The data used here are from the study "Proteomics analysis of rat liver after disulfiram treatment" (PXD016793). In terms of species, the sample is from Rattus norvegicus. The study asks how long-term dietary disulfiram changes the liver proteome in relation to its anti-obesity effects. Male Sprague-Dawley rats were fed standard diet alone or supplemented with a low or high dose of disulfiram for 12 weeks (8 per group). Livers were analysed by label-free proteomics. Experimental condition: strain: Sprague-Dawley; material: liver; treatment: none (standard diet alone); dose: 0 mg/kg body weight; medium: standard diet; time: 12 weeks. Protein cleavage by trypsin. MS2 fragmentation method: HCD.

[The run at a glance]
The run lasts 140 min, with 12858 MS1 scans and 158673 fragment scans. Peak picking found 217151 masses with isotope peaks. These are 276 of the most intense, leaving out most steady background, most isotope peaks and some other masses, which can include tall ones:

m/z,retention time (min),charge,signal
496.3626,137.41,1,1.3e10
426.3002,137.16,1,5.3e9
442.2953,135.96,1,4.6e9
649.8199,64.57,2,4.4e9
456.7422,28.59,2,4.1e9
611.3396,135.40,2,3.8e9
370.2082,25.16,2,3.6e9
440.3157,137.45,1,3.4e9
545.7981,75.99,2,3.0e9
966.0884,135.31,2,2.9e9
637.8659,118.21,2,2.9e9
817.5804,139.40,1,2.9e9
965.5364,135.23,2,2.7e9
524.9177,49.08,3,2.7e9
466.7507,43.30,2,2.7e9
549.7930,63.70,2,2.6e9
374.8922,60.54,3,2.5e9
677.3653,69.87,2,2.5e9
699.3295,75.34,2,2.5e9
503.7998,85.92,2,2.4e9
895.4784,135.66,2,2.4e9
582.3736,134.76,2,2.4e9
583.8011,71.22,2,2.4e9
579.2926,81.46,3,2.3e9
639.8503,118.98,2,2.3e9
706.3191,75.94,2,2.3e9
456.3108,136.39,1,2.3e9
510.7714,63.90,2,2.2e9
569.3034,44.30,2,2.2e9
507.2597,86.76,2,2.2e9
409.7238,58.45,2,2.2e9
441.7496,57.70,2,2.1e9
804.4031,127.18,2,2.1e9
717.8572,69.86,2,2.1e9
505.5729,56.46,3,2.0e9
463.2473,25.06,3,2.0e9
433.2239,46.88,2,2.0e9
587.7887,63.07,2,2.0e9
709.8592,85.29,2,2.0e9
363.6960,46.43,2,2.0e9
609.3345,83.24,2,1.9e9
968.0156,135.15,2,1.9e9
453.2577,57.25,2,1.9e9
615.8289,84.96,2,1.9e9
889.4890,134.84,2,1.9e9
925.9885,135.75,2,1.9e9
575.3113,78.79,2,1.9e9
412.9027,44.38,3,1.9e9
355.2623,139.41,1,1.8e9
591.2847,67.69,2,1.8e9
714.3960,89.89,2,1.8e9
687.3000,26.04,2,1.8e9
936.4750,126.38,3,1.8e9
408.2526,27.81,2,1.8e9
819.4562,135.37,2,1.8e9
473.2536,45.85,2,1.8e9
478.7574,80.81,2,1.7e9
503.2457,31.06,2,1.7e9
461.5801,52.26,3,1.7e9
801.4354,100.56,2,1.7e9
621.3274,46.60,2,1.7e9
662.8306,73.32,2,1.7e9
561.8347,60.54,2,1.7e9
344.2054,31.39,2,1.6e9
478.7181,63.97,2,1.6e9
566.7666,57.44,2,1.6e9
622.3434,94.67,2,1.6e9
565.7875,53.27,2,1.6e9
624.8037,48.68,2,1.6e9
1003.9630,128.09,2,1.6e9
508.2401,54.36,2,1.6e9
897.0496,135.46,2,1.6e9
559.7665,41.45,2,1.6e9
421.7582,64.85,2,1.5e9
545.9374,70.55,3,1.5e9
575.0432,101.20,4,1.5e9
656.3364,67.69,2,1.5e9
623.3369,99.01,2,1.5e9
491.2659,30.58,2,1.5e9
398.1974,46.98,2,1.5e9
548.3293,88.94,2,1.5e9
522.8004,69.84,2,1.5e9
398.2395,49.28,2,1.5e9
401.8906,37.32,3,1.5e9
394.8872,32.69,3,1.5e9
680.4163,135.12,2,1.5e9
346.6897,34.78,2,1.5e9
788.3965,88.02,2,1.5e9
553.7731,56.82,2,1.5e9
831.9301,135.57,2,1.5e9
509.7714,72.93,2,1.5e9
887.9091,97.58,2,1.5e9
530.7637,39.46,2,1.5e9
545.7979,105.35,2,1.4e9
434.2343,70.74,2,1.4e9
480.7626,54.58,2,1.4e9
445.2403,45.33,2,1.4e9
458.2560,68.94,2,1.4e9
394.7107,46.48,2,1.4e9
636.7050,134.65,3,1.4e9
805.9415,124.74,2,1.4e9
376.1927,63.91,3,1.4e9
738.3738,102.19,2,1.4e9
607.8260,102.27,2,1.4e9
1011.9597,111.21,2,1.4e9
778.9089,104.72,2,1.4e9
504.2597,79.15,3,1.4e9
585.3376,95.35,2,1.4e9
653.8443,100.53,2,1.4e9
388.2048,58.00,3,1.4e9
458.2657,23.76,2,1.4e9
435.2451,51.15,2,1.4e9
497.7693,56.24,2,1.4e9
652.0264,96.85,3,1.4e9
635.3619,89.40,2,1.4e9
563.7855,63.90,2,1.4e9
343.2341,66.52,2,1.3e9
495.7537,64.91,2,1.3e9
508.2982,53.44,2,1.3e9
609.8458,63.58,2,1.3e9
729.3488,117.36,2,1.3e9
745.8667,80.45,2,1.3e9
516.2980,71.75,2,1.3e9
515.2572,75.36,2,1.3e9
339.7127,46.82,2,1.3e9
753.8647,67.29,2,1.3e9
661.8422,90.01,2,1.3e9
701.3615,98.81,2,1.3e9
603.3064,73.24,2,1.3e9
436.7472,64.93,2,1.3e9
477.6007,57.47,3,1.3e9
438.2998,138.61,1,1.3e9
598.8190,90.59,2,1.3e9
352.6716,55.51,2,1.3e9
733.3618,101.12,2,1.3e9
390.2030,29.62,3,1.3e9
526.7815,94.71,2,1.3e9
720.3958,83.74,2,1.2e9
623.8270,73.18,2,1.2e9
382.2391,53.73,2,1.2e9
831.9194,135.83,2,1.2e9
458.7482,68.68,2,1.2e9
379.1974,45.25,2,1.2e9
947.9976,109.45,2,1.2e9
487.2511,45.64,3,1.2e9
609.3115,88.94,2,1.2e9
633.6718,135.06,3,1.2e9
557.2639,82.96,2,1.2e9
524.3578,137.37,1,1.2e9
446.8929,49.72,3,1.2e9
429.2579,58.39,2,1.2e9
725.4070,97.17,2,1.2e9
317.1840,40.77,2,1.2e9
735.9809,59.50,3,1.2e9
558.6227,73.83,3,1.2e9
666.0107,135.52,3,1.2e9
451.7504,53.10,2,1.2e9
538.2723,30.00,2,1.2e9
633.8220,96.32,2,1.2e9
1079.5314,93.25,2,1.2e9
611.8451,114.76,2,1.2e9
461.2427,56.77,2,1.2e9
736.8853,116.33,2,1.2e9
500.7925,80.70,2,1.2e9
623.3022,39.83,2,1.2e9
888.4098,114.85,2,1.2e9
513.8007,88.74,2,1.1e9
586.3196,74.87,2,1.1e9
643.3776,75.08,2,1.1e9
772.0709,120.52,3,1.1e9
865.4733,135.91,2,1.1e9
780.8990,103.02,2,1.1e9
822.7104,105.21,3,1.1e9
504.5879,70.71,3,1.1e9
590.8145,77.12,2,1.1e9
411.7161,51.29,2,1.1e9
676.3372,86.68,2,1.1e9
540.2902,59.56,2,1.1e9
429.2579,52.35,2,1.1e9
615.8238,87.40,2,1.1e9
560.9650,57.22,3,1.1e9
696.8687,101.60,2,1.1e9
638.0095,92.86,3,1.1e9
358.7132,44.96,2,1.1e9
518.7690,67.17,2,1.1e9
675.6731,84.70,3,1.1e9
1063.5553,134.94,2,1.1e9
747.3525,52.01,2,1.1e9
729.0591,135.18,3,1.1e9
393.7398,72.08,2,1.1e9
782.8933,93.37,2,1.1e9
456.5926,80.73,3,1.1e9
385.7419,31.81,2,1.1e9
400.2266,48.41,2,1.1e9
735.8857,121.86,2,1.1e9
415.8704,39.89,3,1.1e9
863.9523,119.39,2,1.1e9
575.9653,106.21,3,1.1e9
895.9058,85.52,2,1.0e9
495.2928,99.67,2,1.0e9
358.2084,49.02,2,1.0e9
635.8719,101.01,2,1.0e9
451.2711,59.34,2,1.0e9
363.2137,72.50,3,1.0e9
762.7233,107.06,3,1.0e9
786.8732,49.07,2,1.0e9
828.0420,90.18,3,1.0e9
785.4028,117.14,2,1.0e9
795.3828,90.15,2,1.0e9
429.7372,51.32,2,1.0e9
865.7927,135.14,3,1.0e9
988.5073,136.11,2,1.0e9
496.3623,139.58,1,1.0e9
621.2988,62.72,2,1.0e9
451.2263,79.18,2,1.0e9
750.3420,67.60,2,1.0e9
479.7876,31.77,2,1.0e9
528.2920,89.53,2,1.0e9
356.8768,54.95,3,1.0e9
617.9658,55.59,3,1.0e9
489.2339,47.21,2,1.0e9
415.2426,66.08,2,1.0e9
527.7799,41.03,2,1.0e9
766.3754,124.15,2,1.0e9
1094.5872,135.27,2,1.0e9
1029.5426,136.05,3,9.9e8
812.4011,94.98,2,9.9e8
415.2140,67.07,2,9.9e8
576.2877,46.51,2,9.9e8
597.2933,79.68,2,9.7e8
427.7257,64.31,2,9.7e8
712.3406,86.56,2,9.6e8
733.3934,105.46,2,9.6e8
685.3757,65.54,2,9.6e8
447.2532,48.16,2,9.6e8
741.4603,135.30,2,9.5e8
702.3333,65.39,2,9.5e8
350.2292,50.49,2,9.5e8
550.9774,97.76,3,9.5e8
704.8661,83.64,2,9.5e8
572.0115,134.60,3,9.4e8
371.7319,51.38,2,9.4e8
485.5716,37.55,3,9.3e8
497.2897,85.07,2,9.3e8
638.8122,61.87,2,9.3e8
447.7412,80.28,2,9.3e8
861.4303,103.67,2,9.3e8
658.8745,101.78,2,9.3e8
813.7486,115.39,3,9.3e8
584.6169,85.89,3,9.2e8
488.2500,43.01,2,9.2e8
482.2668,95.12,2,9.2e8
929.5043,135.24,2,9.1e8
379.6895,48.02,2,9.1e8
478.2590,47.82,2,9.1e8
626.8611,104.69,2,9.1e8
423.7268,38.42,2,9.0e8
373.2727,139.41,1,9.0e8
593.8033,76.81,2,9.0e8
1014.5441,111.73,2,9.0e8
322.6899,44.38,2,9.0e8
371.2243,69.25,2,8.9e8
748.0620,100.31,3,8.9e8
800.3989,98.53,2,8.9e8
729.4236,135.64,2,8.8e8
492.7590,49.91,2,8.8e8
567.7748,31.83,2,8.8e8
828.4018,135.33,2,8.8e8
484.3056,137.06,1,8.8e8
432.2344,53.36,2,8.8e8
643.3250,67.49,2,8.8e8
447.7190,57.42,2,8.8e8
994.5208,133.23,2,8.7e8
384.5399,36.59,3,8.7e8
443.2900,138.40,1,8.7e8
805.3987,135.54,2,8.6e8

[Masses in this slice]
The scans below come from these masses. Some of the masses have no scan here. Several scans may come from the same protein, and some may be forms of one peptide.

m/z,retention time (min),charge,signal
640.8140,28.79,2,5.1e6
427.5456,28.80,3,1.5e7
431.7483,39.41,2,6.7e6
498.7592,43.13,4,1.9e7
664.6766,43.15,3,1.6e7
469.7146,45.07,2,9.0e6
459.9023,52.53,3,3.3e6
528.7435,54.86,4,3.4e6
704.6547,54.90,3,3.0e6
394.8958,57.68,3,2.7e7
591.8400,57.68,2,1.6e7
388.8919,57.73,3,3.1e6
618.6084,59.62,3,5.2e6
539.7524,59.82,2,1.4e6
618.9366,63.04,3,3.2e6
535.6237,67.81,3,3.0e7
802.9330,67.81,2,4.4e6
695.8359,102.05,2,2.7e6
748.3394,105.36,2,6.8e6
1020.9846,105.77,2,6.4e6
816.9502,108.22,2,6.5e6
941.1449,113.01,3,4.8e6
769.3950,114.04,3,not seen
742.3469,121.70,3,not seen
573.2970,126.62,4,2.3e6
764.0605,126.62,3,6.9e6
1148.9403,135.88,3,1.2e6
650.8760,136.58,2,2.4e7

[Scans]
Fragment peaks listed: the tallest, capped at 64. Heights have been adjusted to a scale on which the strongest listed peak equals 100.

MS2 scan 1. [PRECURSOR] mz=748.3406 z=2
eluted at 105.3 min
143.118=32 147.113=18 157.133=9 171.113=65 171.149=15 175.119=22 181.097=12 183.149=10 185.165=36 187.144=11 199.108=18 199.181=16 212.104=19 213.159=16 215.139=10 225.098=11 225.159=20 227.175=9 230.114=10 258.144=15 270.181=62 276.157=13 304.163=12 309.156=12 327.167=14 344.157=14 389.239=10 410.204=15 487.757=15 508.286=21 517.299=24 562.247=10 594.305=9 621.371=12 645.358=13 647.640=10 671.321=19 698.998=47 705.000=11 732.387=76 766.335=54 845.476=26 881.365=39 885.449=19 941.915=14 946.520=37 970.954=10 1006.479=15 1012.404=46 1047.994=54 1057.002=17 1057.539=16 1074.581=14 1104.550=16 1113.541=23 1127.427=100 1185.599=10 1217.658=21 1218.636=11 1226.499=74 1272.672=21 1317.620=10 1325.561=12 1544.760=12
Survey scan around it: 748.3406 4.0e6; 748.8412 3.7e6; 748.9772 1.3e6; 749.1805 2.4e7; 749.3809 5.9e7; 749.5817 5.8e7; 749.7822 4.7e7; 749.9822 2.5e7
Candidate peptides:
1) GLVVDMDGFEEER (99%)
Fragment ions:
* 1127.427 = y9
* 1226.499 = y10
* 171.113 = b2
* 270.181 = b3
* 766.335 = y6
* 1012.404 = y8
* 881.365 = y7
* 143.118 = a2
* 175.119 = y1
* 304.163 = y2
* 1325.561 = y11
* 562.247 = y4

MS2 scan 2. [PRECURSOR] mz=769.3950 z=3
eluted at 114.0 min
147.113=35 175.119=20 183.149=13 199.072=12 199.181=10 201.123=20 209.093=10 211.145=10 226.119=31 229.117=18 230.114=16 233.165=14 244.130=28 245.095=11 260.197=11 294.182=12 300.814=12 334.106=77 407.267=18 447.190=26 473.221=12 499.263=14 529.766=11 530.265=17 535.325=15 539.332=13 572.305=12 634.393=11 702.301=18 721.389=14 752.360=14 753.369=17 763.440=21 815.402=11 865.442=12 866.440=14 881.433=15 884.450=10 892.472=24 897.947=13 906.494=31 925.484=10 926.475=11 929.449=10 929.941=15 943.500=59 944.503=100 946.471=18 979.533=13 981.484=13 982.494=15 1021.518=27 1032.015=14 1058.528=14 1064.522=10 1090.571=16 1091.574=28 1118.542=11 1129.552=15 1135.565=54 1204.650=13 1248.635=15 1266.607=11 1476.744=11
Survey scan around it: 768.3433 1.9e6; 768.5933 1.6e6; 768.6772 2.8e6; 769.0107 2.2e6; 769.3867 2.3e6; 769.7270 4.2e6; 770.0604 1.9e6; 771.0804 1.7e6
Candidate peptides:
1) KDPDM[+15.9949]VKDIINEEEVQFLK (99%)
Fragment ions:
* 1135.565 = y9
* 147.113 = y1
* 226.119 = b2-H2O
* 244.130 = b2
* 1021.518 = y8
* 892.472 = y7
* 763.440 = y6
* 702.301 = b6
* 407.267 = y3
* 535.325 = y4
* 881.433 = b8-CH4SO
* 1248.635 = y10
* 1032.015 = y17^2+
* 1058.528 = b9
* 473.221 = b8^2+
* 529.766 = b9^2+
* 634.393 = y5
* 1476.744 = y12
* 1118.542 = y9-NH3
* 260.197 = y2

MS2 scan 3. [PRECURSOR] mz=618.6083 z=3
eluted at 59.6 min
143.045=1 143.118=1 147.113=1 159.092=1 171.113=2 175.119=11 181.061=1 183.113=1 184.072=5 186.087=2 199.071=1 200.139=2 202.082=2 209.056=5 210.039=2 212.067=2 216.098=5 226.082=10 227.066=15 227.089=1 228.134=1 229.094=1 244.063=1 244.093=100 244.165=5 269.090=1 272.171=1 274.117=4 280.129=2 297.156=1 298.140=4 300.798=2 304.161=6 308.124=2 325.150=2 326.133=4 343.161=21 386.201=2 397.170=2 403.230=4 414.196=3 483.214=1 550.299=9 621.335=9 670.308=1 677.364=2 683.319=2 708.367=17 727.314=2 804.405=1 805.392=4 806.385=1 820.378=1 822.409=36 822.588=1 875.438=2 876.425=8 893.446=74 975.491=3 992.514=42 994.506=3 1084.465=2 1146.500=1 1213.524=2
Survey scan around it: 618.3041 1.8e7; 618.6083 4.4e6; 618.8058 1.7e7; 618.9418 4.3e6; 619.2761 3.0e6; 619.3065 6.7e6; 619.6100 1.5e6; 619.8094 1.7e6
Candidate peptides:
1) NNGQNLEEDLGHC[+57.0215]EPK (90%)
Fragment ions:
* 822.409 = y7-H2O
* 244.165 = y2
* 1084.465 = y9
* 727.314 = y6
* 1213.524 = y10
* 212.067 = b2-NH3
* 229.094 = b2
* 670.308 = y5
* 147.113 = y1
* 269.090 = b3-NH3

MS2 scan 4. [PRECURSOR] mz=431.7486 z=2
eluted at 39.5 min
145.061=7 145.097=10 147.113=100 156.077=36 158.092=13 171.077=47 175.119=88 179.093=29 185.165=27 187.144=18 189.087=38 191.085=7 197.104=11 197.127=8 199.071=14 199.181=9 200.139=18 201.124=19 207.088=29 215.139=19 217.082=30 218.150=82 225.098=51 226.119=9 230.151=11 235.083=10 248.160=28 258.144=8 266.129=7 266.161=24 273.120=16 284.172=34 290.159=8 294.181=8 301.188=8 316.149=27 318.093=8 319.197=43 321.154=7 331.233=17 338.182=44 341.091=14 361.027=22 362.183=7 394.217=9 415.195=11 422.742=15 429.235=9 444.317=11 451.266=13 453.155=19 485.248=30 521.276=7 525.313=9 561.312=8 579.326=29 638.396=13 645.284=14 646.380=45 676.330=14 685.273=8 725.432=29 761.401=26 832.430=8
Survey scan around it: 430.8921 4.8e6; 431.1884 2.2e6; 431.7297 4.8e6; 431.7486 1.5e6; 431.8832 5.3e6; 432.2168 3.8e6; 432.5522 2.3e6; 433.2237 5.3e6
Candidate peptides: unknown

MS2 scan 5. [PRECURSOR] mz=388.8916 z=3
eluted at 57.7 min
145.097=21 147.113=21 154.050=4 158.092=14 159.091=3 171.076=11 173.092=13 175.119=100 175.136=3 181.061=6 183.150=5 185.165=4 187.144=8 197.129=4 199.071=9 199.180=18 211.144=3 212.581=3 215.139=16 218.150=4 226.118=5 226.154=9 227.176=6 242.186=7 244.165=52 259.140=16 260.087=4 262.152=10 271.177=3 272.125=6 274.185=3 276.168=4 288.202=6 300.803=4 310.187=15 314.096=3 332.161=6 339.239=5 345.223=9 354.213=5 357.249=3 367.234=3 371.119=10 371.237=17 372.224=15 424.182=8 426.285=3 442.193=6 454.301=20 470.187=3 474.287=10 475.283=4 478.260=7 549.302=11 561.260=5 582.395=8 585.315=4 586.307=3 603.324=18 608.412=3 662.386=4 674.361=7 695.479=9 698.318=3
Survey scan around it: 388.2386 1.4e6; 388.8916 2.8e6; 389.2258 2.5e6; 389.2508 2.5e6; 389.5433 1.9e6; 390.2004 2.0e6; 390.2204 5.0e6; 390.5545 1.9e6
Candidate peptides:
1) [-18.0106]-ESDGVLKPLPK (75%)
Fragment ions:
* 244.165 = y2
* 147.113 = y1
* 454.301 = y4
* 171.076 = a2
* 371.119 = b4
* 199.071 = b2
* 695.479 = y6
* 226.154 = y2-H2O
* 582.395 = y5
* 442.193 = a5
* 181.061 = b2-H2O
* 272.125 = internal DGV
* 339.239 = y3-H2O
* 475.283 = y9-NH3^2+
* 260.087 = internal SDG
* 426.285 = y8^2+
* 357.249 = y3
* 314.096 = b3
* 470.187 = b5

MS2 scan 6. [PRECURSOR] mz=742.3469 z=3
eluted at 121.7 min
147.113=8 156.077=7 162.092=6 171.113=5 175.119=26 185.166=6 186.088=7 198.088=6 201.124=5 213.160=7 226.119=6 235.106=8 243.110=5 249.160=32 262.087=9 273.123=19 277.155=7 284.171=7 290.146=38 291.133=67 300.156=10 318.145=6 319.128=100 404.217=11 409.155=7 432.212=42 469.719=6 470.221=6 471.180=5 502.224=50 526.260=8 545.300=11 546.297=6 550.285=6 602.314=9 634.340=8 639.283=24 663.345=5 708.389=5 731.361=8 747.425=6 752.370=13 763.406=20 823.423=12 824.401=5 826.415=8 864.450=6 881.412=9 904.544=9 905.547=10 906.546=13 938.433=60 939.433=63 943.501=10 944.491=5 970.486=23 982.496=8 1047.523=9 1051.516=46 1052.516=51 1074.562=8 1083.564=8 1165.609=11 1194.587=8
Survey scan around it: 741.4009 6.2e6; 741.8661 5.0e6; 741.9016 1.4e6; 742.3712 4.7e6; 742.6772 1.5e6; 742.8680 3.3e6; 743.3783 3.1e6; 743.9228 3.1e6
Candidate peptides:
1) TC[+57.0215]FYAEQGGQIFDEGYLVK (90%)
Fragment ions:
* 970.486 = y8
* 823.423 = y7
* 262.087 = b2
* 147.113 = y1
* 1194.587 = y10-NH3
* 1083.564 = y9
* 409.155 = b3
* 663.345 = y12^2+
* 708.389 = y6

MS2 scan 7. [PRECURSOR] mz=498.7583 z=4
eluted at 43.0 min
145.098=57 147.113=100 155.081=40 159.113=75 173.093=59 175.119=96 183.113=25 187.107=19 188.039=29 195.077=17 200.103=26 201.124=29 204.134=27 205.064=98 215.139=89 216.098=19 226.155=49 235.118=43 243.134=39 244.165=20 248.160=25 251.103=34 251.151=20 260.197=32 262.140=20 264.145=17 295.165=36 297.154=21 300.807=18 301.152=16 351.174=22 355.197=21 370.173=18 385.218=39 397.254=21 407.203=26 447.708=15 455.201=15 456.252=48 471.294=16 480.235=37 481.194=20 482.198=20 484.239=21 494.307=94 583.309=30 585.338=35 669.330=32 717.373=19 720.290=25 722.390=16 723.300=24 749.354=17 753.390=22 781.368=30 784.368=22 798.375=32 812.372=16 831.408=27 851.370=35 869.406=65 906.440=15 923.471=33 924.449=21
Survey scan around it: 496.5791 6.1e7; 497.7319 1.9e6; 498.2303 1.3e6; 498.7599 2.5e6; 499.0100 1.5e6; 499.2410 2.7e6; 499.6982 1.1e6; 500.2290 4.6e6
Candidate peptides:
1) ATQSVPKEEVSNNNPHLK (99%)
Fragment ions:
* 147.113 = y1
* 494.307 = y4
* 173.093 = b2
* 145.098 = a2
* 155.081 = b2-H2O
* 923.471 = y8
* 798.375 = b15^2+
* 260.197 = y2
* 583.309 = internal PKEEV
* 753.390 = y13^2+
* 355.197 = internal PKE
* 484.239 = internal PKEE
* 397.254 = y3
* 370.173 = b4-H2O
* 722.390 = y6
* 301.152 = b3
* 906.440 = y8-NH3

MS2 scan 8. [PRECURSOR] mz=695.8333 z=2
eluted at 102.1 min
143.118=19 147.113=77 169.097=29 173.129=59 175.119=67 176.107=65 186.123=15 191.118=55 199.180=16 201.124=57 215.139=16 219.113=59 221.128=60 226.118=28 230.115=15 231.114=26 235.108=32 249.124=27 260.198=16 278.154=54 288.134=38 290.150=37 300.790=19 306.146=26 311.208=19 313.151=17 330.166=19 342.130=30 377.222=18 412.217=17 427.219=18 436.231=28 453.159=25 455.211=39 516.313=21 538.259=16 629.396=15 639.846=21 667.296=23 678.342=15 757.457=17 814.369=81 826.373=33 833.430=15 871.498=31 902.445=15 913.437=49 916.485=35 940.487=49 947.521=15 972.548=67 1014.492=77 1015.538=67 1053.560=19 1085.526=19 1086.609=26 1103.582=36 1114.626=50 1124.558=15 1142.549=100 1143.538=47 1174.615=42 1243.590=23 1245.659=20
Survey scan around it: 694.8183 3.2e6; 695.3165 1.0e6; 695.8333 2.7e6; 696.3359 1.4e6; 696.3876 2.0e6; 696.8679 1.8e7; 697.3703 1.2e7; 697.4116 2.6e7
Candidate peptides:
1) FTGATVFEEYAR (99%)
Fragment ions:
* 1142.549 = y10
* 814.369 = y6
* 1014.492 = y8
* 175.119 = y1
* 221.128 = a2
* 278.154 = a3
* 913.437 = y7
* 288.134 = b3-H2O
* 249.124 = b2
* 306.146 = b3
* 231.114 = b2-H2O
* 1243.590 = y11
* 667.296 = y5
* 1085.526 = y9
* 538.259 = y4
* 230.115 = internal TGA

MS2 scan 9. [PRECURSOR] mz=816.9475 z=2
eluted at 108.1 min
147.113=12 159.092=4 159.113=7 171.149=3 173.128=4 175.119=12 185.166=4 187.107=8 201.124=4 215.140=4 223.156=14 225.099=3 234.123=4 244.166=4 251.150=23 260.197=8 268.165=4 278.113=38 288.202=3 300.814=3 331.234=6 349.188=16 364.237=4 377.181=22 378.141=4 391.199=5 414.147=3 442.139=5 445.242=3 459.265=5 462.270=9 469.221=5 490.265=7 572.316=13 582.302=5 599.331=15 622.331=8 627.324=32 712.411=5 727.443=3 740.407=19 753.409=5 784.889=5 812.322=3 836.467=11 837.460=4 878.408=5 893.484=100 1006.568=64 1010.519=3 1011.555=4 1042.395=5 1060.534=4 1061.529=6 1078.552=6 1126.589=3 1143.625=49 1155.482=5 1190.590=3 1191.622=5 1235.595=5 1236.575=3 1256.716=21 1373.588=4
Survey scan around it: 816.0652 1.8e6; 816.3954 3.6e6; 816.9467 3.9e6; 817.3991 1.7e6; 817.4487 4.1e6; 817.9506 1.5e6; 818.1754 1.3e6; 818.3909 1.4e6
Candidate peptides:
1) GGYVLHIGTIYGNLR (99%)
Fragment ions:
* 893.484 = y8
* 1006.568 = y9
* 1143.625 = y10
* 278.113 = b3
* 627.324 = b6
* 251.150 = internal LH
* 377.181 = b4
* 1256.716 = y11
* 740.407 = b7
* 349.188 = a4
* 599.331 = a6
* 223.156 = internal LH-CO
* 572.316 = y10^2+
* 175.119 = y1
* 836.467 = y7
* 462.270 = a5
* 622.331 = y5
* 490.265 = b5
* 712.411 = a7
* 459.265 = y4
* 215.140 = internal TI
* 1011.555 = b10
* 288.202 = y2
* 1126.589 = y10-NH3

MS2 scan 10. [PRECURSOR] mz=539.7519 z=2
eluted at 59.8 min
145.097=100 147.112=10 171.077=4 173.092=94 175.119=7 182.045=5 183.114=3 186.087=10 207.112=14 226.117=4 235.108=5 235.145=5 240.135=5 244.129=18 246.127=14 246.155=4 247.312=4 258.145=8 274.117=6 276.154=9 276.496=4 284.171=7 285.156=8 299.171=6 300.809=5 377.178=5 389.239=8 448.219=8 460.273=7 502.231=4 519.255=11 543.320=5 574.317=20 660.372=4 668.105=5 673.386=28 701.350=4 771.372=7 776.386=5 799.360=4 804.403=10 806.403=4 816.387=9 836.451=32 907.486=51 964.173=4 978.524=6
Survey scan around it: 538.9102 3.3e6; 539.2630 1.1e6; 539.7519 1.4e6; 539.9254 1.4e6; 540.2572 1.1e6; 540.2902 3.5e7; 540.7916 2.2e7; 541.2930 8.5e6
Candidate peptides: unidentified
Seems to contain ions of: TAAYVNAIEK (2+, m/z 540.29): y1 147.112, b2 173.092, b3 244.129, y2 276.154, y3 389.239, y4 460.273, y5 574.317, y6 673.386, y7 836.451, y8 907.486, y9 978.524

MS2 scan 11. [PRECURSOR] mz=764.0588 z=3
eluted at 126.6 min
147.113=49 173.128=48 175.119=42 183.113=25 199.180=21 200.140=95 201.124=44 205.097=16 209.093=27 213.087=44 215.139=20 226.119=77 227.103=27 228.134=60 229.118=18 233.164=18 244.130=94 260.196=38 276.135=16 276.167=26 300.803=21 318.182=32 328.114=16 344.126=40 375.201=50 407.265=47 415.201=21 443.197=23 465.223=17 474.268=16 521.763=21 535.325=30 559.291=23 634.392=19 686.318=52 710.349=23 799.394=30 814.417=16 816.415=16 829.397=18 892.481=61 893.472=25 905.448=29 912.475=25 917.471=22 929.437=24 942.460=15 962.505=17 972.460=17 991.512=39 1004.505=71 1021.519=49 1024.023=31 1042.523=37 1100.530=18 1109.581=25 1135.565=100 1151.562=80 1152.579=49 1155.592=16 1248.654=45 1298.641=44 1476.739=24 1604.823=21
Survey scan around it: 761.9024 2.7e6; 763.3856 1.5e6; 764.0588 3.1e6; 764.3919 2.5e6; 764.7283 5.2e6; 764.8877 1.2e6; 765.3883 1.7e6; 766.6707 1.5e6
Against scan 2, the neutral mass is about 16.01 Da lighter. The peaks in common include that scan's y3, y4, y5, y7, y8, y9, y10 and y12. Shifted by that mass, divided by the ion's charge: that scan's b8^2+ to 465.223, b9 to 1042.523, b9^2+ to 521.763, y17^2+ to 1024.023.
Candidate peptides:
1) KDPDMVKDIINEEEVQFLK (99%)
Fragment ions:
* 1135.565 = y9
* 200.140 = internal IN-CO
* 244.130 = b2
* 226.119 = b2-H2O
* 1004.505 = y8-NH3
* 892.481 = y7
* 228.134 = internal IN
* 686.318 = b6
* 375.201 = internal VQF
* 147.113 = y1
* 1021.519 = y8
* 407.265 = y3
* 1248.654 = y10
* 201.124 = internal DI-CO
* 213.087 = internal DP
* 344.126 = internal PDM
* 260.196 = y2
* 1042.523 = b9
* 1024.023 = y17^2+
* 535.325 = y4
* 227.103 = b2-NH3
* 1476.739 = y12
* 929.437 = b8
* 443.197 = internal PDMV
* 521.763 = b9^2+
* 634.392 = y5
* 229.118 = internal DI
* 465.223 = b8^2+
* 328.114 = internal DPD
* 276.135 = internal QF
* 814.417 = b7
* 1155.592 = b10
* 942.460 = b16^2+

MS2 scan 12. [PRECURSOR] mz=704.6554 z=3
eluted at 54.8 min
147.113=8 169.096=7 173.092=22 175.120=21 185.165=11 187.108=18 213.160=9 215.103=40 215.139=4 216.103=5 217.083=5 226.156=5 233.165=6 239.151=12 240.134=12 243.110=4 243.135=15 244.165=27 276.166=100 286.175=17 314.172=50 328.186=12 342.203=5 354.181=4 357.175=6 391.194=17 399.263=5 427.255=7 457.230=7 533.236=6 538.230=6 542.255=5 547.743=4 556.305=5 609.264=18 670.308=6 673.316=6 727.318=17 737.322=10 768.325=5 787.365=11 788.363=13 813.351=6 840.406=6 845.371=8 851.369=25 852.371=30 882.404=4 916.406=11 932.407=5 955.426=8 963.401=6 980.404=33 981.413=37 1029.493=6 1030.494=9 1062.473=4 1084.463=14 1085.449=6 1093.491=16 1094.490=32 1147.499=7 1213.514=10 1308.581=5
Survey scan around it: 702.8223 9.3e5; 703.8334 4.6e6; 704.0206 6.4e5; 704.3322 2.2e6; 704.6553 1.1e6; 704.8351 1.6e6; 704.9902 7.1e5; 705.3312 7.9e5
Candidate peptides:
1) QKNN[+0.9840]GQNLEEDLGHC[+57.0215]EPK as its M+1 isotope (75%)
2) QKN[+0.9840]NGQNLEEDLGHC[+57.0215]EPK as its M+1 isotope (5%)
3) QKNNGQN[+0.9840]LEEDLGHC[+57.0215]EPK as its M+1 isotope (5%)
Fragment ions (first sequence):
* 244.165 = y2
* 187.108 = y3^2+
* 727.318 = y6
* 1084.463 = y9
* 239.151 = b2-H2O
* 240.134 = b2-NH3
* 1213.514 = y10
* 147.113 = y1
* 955.426 = y8
* 840.406 = y7
* 533.236 = y4
* 670.308 = y5
* 813.351 = y14^2+
* 226.156 = y2-H2O
* 1308.581 = y11-H2O
* 768.325 = b7-NH3
* 354.181 = b3-NH3

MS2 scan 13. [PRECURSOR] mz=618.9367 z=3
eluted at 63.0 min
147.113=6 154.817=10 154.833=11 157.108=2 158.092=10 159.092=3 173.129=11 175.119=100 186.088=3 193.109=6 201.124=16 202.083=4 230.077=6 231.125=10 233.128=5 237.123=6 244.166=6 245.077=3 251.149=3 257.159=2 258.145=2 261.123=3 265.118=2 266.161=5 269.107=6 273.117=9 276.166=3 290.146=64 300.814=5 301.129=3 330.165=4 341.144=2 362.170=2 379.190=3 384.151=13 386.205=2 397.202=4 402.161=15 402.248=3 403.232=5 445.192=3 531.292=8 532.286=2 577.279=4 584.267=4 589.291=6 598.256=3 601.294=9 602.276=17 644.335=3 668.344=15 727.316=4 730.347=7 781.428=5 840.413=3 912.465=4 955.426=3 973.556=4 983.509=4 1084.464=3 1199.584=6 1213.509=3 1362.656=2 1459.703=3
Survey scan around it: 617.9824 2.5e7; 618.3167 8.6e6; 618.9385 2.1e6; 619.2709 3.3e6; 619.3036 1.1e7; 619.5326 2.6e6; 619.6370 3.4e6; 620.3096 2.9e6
Compared with scan 3, this peptide measures about 0.99 Da heavier. Recurring here: that scan's y1, y2, y6, y9 and y10. Shifted by that mass: that scan's b2 to 230.077.
Candidate peptides:
1) NN[+0.9840]GQNLEEDLGHC[+57.0215]EPK (65%)
2) N[+0.9840]NGQNLEEDLGHC[+57.0215]EPK (10%)
Fragment ions (first sequence):
* 244.166 = y2
* 147.113 = y1
* 230.077 = b2
* 202.083 = a2
* 727.316 = y6
* 955.426 = y8
* 840.413 = y7
* 1084.464 = y9
* 1213.509 = y10
* 598.256 = y10-H2O^2+

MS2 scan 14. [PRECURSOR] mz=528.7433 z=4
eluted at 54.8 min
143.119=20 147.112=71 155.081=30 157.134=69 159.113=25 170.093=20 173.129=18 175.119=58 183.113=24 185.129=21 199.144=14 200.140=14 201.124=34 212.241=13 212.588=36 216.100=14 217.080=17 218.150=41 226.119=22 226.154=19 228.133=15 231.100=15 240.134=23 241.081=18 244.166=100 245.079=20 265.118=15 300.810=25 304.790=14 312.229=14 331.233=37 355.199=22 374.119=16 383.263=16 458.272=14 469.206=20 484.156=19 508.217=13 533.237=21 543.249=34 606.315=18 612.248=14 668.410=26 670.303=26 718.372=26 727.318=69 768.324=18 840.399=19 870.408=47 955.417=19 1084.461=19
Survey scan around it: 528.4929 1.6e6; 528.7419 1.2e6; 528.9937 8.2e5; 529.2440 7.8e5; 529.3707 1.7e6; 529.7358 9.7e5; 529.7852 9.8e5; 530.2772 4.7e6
Candidate peptides:
1) QKNN[+0.9840]GQNLEEDLGHC[+57.0215]EPK as its M+1 isotope (75%)
2) QKN[+0.9840]NGQNLEEDLGHC[+57.0215]EPK as its M+1 isotope (10%)
Fragment ions (first sequence):
* 244.166 = y2
* 147.112 = y1
* 727.318 = y6
* 543.249 = b5
* 670.303 = y5
* 240.134 = b2-NH3
* 355.199 = y3-H2O
* 533.237 = y4
* 469.206 = b4-NH3
* 484.156 = internal GHC[+57.0215]E
* 1084.461 = y9
* 840.399 = y7
* 226.154 = y2-H2O
* 955.417 = y8
* 768.324 = b7-NH3
* 374.119 = internal EED

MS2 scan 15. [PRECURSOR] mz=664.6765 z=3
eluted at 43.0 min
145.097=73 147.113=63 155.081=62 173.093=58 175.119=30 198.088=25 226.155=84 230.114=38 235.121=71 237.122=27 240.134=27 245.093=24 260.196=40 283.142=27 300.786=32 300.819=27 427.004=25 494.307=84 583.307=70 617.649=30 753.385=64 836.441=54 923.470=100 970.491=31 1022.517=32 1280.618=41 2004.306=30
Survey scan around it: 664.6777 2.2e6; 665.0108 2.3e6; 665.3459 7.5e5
The same neutral mass as scan 7, at another charge and at about the same time. Recurring here: that scan's b2, y1, y2, y4, y8 and y13^2+.
Candidate peptides:
1) ATQSVPKEEVSNNNPHLK (99%)
Fragment ions:
* 923.470 = y8
* 226.155 = internal PK
* 494.307 = y4
* 145.097 = a2
* 235.121 = internal PH
* 583.307 = internal PKEEV
* 753.385 = y13^2+
* 147.113 = y1
* 155.081 = b2-H2O
* 173.093 = b2
* 836.441 = y7
* 1280.618 = y11
* 260.196 = y2
* 230.114 = internal TQ
* 1022.517 = y9
* 970.491 = b9
* 283.142 = b3-H2O

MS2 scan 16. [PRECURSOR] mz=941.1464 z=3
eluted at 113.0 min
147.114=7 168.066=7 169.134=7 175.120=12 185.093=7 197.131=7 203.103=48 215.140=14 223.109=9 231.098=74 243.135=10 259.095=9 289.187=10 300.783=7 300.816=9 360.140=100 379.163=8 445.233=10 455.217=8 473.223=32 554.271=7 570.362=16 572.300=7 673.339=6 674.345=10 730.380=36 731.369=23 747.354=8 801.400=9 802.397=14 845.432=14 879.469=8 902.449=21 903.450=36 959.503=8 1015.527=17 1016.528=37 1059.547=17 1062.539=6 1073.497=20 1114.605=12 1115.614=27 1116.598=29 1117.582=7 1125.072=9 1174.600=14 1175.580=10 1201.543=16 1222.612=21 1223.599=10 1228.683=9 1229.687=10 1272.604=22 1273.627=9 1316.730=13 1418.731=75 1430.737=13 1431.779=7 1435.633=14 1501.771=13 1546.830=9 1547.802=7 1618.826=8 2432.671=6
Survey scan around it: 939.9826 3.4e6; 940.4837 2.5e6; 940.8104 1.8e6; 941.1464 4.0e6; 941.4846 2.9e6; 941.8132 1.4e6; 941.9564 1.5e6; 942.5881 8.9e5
Candidate peptides:
1) TEEIVNGM[+15.9949]IEAAKPVYTLDC[+57.0215]PLAAAK as its M+1 isotope (99%)
Fragment ions:
* 360.140 = b3
* 1418.731 = y13
* 231.098 = b2
* 203.103 = a2
* 473.223 = b4
* 1222.612 = y11
* 1059.547 = y10
* 570.362 = y6
* 215.140 = internal TL
* 1174.600 = y22^2+
* 243.135 = internal EI
* 289.187 = y3
* 445.233 = a4
* 1546.830 = y14
* 259.095 = internal EE
* 1125.072 = y21^2+
* 455.217 = b4-H2O
* 572.300 = b5
* 147.114 = y1

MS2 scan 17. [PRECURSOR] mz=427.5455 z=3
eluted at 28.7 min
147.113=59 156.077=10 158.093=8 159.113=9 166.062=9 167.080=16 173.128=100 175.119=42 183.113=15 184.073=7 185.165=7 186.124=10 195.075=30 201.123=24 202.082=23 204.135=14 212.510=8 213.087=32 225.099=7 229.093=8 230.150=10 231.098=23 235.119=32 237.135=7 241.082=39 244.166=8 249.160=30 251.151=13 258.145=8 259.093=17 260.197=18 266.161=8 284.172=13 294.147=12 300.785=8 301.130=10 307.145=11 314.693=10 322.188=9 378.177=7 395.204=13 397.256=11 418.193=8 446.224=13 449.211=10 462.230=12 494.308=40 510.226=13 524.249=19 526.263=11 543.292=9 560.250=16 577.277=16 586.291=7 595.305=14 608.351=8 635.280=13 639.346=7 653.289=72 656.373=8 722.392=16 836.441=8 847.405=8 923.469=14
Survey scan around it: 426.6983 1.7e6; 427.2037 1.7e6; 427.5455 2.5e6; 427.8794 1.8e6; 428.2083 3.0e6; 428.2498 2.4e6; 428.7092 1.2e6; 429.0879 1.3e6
Relative to scan 7, this peptide measures about 711.39 Da lighter. The peaks in common include scan 7's y1, y2, y3, y4, y6 and y8.
Candidate peptides:
1) EEVSNNNPHLK (99%)
Fragment ions:
* 147.113 = y1
* 494.308 = y4
* 241.082 = b2-H2O
* 231.098 = a2
* 260.197 = y2
* 259.093 = b2
* 722.392 = y6
* 923.469 = y8
* 397.256 = y3
* 608.351 = y5
* 836.441 = y7

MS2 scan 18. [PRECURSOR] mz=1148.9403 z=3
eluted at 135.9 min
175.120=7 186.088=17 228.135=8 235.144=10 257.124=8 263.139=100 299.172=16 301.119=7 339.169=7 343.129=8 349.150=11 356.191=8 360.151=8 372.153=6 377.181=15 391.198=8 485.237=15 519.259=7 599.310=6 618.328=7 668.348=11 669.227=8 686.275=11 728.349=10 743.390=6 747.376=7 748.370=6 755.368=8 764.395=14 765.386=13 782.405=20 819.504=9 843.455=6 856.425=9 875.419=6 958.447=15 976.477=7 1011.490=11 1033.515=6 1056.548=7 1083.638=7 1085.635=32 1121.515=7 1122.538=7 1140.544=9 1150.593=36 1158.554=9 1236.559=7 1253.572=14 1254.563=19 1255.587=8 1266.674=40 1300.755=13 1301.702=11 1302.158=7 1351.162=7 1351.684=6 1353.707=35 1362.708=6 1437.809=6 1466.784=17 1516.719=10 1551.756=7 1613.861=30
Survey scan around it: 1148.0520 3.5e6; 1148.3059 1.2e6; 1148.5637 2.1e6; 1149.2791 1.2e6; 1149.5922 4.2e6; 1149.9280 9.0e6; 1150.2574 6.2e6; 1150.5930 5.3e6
Candidate peptides: no confident match

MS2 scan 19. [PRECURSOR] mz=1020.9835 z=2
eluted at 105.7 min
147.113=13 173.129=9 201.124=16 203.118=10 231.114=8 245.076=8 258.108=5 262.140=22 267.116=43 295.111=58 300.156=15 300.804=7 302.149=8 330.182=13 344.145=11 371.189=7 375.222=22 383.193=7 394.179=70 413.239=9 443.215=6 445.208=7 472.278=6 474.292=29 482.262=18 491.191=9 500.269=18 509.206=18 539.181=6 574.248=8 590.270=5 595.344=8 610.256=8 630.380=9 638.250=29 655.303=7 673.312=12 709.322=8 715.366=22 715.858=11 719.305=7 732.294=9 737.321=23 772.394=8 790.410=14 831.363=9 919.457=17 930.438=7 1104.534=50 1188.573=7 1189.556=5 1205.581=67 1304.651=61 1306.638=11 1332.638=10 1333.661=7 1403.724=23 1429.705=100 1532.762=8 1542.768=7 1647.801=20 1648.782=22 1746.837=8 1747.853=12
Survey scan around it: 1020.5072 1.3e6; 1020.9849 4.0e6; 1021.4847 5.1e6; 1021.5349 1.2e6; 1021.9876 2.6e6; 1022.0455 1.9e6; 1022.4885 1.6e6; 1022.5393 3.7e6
Candidate peptides:
1) M[+15.9949]FVDEVVTGQEC[+57.0215]GVVLDK (99%)
Fragment ions:
* 394.179 = b3
* 1205.581 = y11
* 1304.651 = y12
* 295.111 = b2
* 1104.534 = y10
* 267.116 = a2
* 638.250 = b5
* 474.292 = y4
* 1403.724 = y13
* 737.321 = b6
* 262.140 = y2
* 375.222 = y3
* 1647.801 = y15
* 509.206 = b4
* 919.457 = y8
* 201.124 = internal VT
* 790.410 = y7
* 147.113 = y1
* 330.182 = b3-CH4SO
* 344.145 = internal VDE
* 630.380 = y6
* 173.129 = internal VT-CO
* 491.191 = b4-H2O
* 231.114 = b2-CH4SO
* 610.256 = a5
* 1532.762 = y14
* 574.248 = b5-CH4SO
* 772.394 = y7-H2O
* 709.322 = a6
* 245.076 = internal DE
* 445.208 = b4-CH4SO
* 719.305 = b6-H2O
* 443.215 = internal VDEV
* 258.108 = internal QE

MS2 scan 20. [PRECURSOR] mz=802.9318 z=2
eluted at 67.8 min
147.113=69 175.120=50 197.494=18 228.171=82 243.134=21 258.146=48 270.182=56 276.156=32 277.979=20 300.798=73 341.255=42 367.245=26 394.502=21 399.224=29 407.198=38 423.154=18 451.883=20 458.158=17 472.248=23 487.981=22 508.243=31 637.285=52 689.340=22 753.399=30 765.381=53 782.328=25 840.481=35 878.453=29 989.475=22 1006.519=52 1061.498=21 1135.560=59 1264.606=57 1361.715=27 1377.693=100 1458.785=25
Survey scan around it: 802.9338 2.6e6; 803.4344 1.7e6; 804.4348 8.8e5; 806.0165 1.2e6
Candidate peptides:
1) VKLEEQLKETMEK (99%)
Fragment ions:
* 1377.693 = y11
* 228.171 = b2
* 147.113 = y1
* 1135.560 = y9
* 1264.606 = y10
* 765.381 = y6
* 637.285 = y5
* 1006.519 = y8
* 258.146 = y2-H2O
* 341.255 = b3
* 407.198 = y3
* 840.481 = b7
* 276.156 = y2
* 508.243 = y4
* 753.399 = y12^2+
* 878.453 = y7
* 689.340 = y11^2+
* 243.134 = internal LE

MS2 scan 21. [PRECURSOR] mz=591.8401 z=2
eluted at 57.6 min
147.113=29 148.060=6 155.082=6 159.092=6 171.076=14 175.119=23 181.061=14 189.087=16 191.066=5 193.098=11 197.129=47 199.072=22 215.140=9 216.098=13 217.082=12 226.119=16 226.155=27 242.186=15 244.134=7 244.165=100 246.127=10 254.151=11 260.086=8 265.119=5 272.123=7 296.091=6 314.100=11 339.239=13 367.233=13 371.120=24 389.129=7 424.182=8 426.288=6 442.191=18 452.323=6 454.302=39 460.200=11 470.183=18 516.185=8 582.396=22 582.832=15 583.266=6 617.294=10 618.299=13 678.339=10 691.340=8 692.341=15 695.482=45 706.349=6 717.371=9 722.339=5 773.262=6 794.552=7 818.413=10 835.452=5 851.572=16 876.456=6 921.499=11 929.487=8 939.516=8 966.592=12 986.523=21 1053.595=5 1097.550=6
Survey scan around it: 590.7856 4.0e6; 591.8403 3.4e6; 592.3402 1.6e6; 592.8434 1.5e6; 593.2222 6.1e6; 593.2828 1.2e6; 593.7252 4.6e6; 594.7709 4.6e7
Candidate peptides:
1) ESDGVLKPLPK (99%)
Fragment ions:
* 244.165 = y2
* 695.482 = y6
* 454.302 = y4
* 147.113 = y1
* 226.155 = y2-H2O
* 371.120 = b4-H2O
* 582.396 = y5
* 199.072 = b2-H2O
* 470.183 = b5-H2O
* 851.572 = y8
* 189.087 = a2
* 582.832 = precursor-H2O^2+
* 242.186 = internal LK
* 339.239 = y3-H2O
* 966.592 = y9
* 217.082 = b2
* 921.499 = b9-H2O
* 314.100 = b3-H2O
* 939.516 = b9
* 260.086 = internal SDG
* 389.129 = b4
* 272.123 = internal DGV
* 794.552 = y7
* 426.288 = y8^2+
* 452.323 = internal LKPL
* 583.266 = b6-H2O

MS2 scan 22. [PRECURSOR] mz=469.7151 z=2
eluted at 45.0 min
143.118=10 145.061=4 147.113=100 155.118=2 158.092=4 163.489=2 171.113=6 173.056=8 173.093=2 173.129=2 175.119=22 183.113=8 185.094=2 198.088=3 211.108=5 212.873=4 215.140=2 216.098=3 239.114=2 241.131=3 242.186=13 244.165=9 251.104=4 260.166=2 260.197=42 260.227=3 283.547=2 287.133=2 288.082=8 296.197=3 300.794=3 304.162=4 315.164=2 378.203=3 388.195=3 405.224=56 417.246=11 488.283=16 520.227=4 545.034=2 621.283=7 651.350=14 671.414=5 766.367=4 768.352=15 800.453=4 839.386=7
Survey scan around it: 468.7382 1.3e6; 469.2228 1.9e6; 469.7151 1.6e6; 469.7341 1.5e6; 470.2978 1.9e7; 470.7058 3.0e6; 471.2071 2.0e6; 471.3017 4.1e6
Candidate peptides:
1) GDDSFLER (98%)
Fragment ions:
* 175.119 = y1
* 651.350 = y5
* 417.246 = y3
* 173.056 = b2
* 288.082 = b3
* 145.061 = a2
* 766.367 = y6
* 158.092 = y1-NH3
* 304.162 = y2
* 287.133 = y2-NH3

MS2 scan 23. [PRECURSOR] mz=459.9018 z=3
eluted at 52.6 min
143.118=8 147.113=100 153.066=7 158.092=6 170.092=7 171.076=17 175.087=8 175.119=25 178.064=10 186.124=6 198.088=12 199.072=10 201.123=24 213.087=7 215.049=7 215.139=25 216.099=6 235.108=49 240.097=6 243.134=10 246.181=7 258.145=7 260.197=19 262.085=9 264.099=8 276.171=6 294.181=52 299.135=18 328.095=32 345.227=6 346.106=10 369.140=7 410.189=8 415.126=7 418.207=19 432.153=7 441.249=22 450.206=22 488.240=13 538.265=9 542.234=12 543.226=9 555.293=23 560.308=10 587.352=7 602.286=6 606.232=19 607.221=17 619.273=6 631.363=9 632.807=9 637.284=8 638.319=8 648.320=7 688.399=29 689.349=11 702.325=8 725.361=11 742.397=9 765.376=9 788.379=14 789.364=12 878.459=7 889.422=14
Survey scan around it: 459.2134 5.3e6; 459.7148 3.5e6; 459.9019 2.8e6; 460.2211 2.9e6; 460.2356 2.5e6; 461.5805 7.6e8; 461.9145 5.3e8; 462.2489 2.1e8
Compared with scan 20, this peptide measures about 227.17 Da lighter. The peaks in common include that scan's y1, y5, y6 and y7.
Candidate peptides:
1) LEEQLKETMEK (99%)
Fragment ions:
* 147.113 = y1
* 215.139 = a2
* 689.349 = precursor^2+
* 243.134 = b2
* 765.376 = y6
* 632.807 = y10^2+
* 637.284 = y5
* 878.459 = y7
* 258.145 = y2-H2O
* 619.273 = y5-H2O

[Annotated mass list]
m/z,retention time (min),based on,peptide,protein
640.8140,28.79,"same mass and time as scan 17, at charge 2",EEVSNNNPHLK,Grpel1
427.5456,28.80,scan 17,EEVSNNNPHLK,Grpel1
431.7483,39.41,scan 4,unknown,-
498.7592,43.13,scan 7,ATQSVPKEEVSNNNPHLK,Grpel1
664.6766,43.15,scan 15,ATQSVPKEEVSNNNPHLK,Grpel1
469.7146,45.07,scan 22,GDDSFLER,Edem3
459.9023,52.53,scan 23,LEEQLKETMEK,Grpel1
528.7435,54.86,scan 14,QKNN[+0.9840]GQNLEEDLGHC[+57.0215]EPK as its M+1 isotope (uncertain),Grpel1
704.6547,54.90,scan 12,QKNN[+0.9840]GQNLEEDLGHC[+57.0215]EPK as its M+1 isotope (uncertain),Grpel1
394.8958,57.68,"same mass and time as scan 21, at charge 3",ESDGVLKPLPK,Aars1
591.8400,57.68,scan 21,ESDGVLKPLPK,Aars1
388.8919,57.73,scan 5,[-18.0106]-ESDGVLKPLPK (uncertain),"Aars1, if the peptide is right"
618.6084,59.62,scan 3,NNGQNLEEDLGHC[+57.0215]EPK,Grpel1
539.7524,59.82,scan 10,unknown,-
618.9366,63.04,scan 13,NN[+0.9840]GQNLEEDLGHC[+57.0215]EPK (uncertain),"Grpel1, if the peptide is right"
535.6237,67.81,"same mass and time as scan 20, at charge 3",VKLEEQLKETMEK,Grpel1
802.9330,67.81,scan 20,VKLEEQLKETMEK,Grpel1
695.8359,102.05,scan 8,FTGATVFEEYAR,Edem3
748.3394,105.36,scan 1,GLVVDMDGFEEER,Aars1
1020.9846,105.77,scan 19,M[+15.9949]FVDEVVTGQEC[+57.0215]GVVLDK,Aars1
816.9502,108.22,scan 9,GGYVLHIGTIYGNLR,Aars1
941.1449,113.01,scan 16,TEEIVNGM[+15.9949]IEAAKPVYTLDC[+57.0215]PLAAAK as its M+1 isotope,Aars1
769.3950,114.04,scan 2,KDPDM[+15.9949]VKDIINEEEVQFLK,Aars1
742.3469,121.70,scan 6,TC[+57.0215]FYAEQGGQIFDEGYLVK,Aars1
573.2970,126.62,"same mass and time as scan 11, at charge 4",KDPDMVKDIINEEEVQFLK,Aars1
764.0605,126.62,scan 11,KDPDMVKDIINEEEVQFLK,Aars1
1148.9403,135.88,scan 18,unknown,-
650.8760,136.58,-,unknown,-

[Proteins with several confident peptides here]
- Scans 1, 2, 6, 9, 11, 16, 19 and 21: 7 peptides of Alanine--tRNA ligase, cytoplasmic (Aars1, P50475). These scans cover residues 225-235, 366-384, 433-445, 514-550, 570-584 and 652-677 of its 968 residues. Scan 5 may belong here too.
- Scans 3, 7, 12, 14, 15, 17, 20 and 23: 6 peptides of GrpE protein homolog 1, mitochondrial (Grpel1, P97576). These scans cover residues 33-50, 65-77 and 121-138 of its 217 residues. Scan 13 may belong here too.
- Scans 8 and 22: 2 peptides of alpha-1,2-Mannosidase (Edem3, A0A8I6AKY3). These scans cover residues 243-254 and 308-315 of its 948 residues.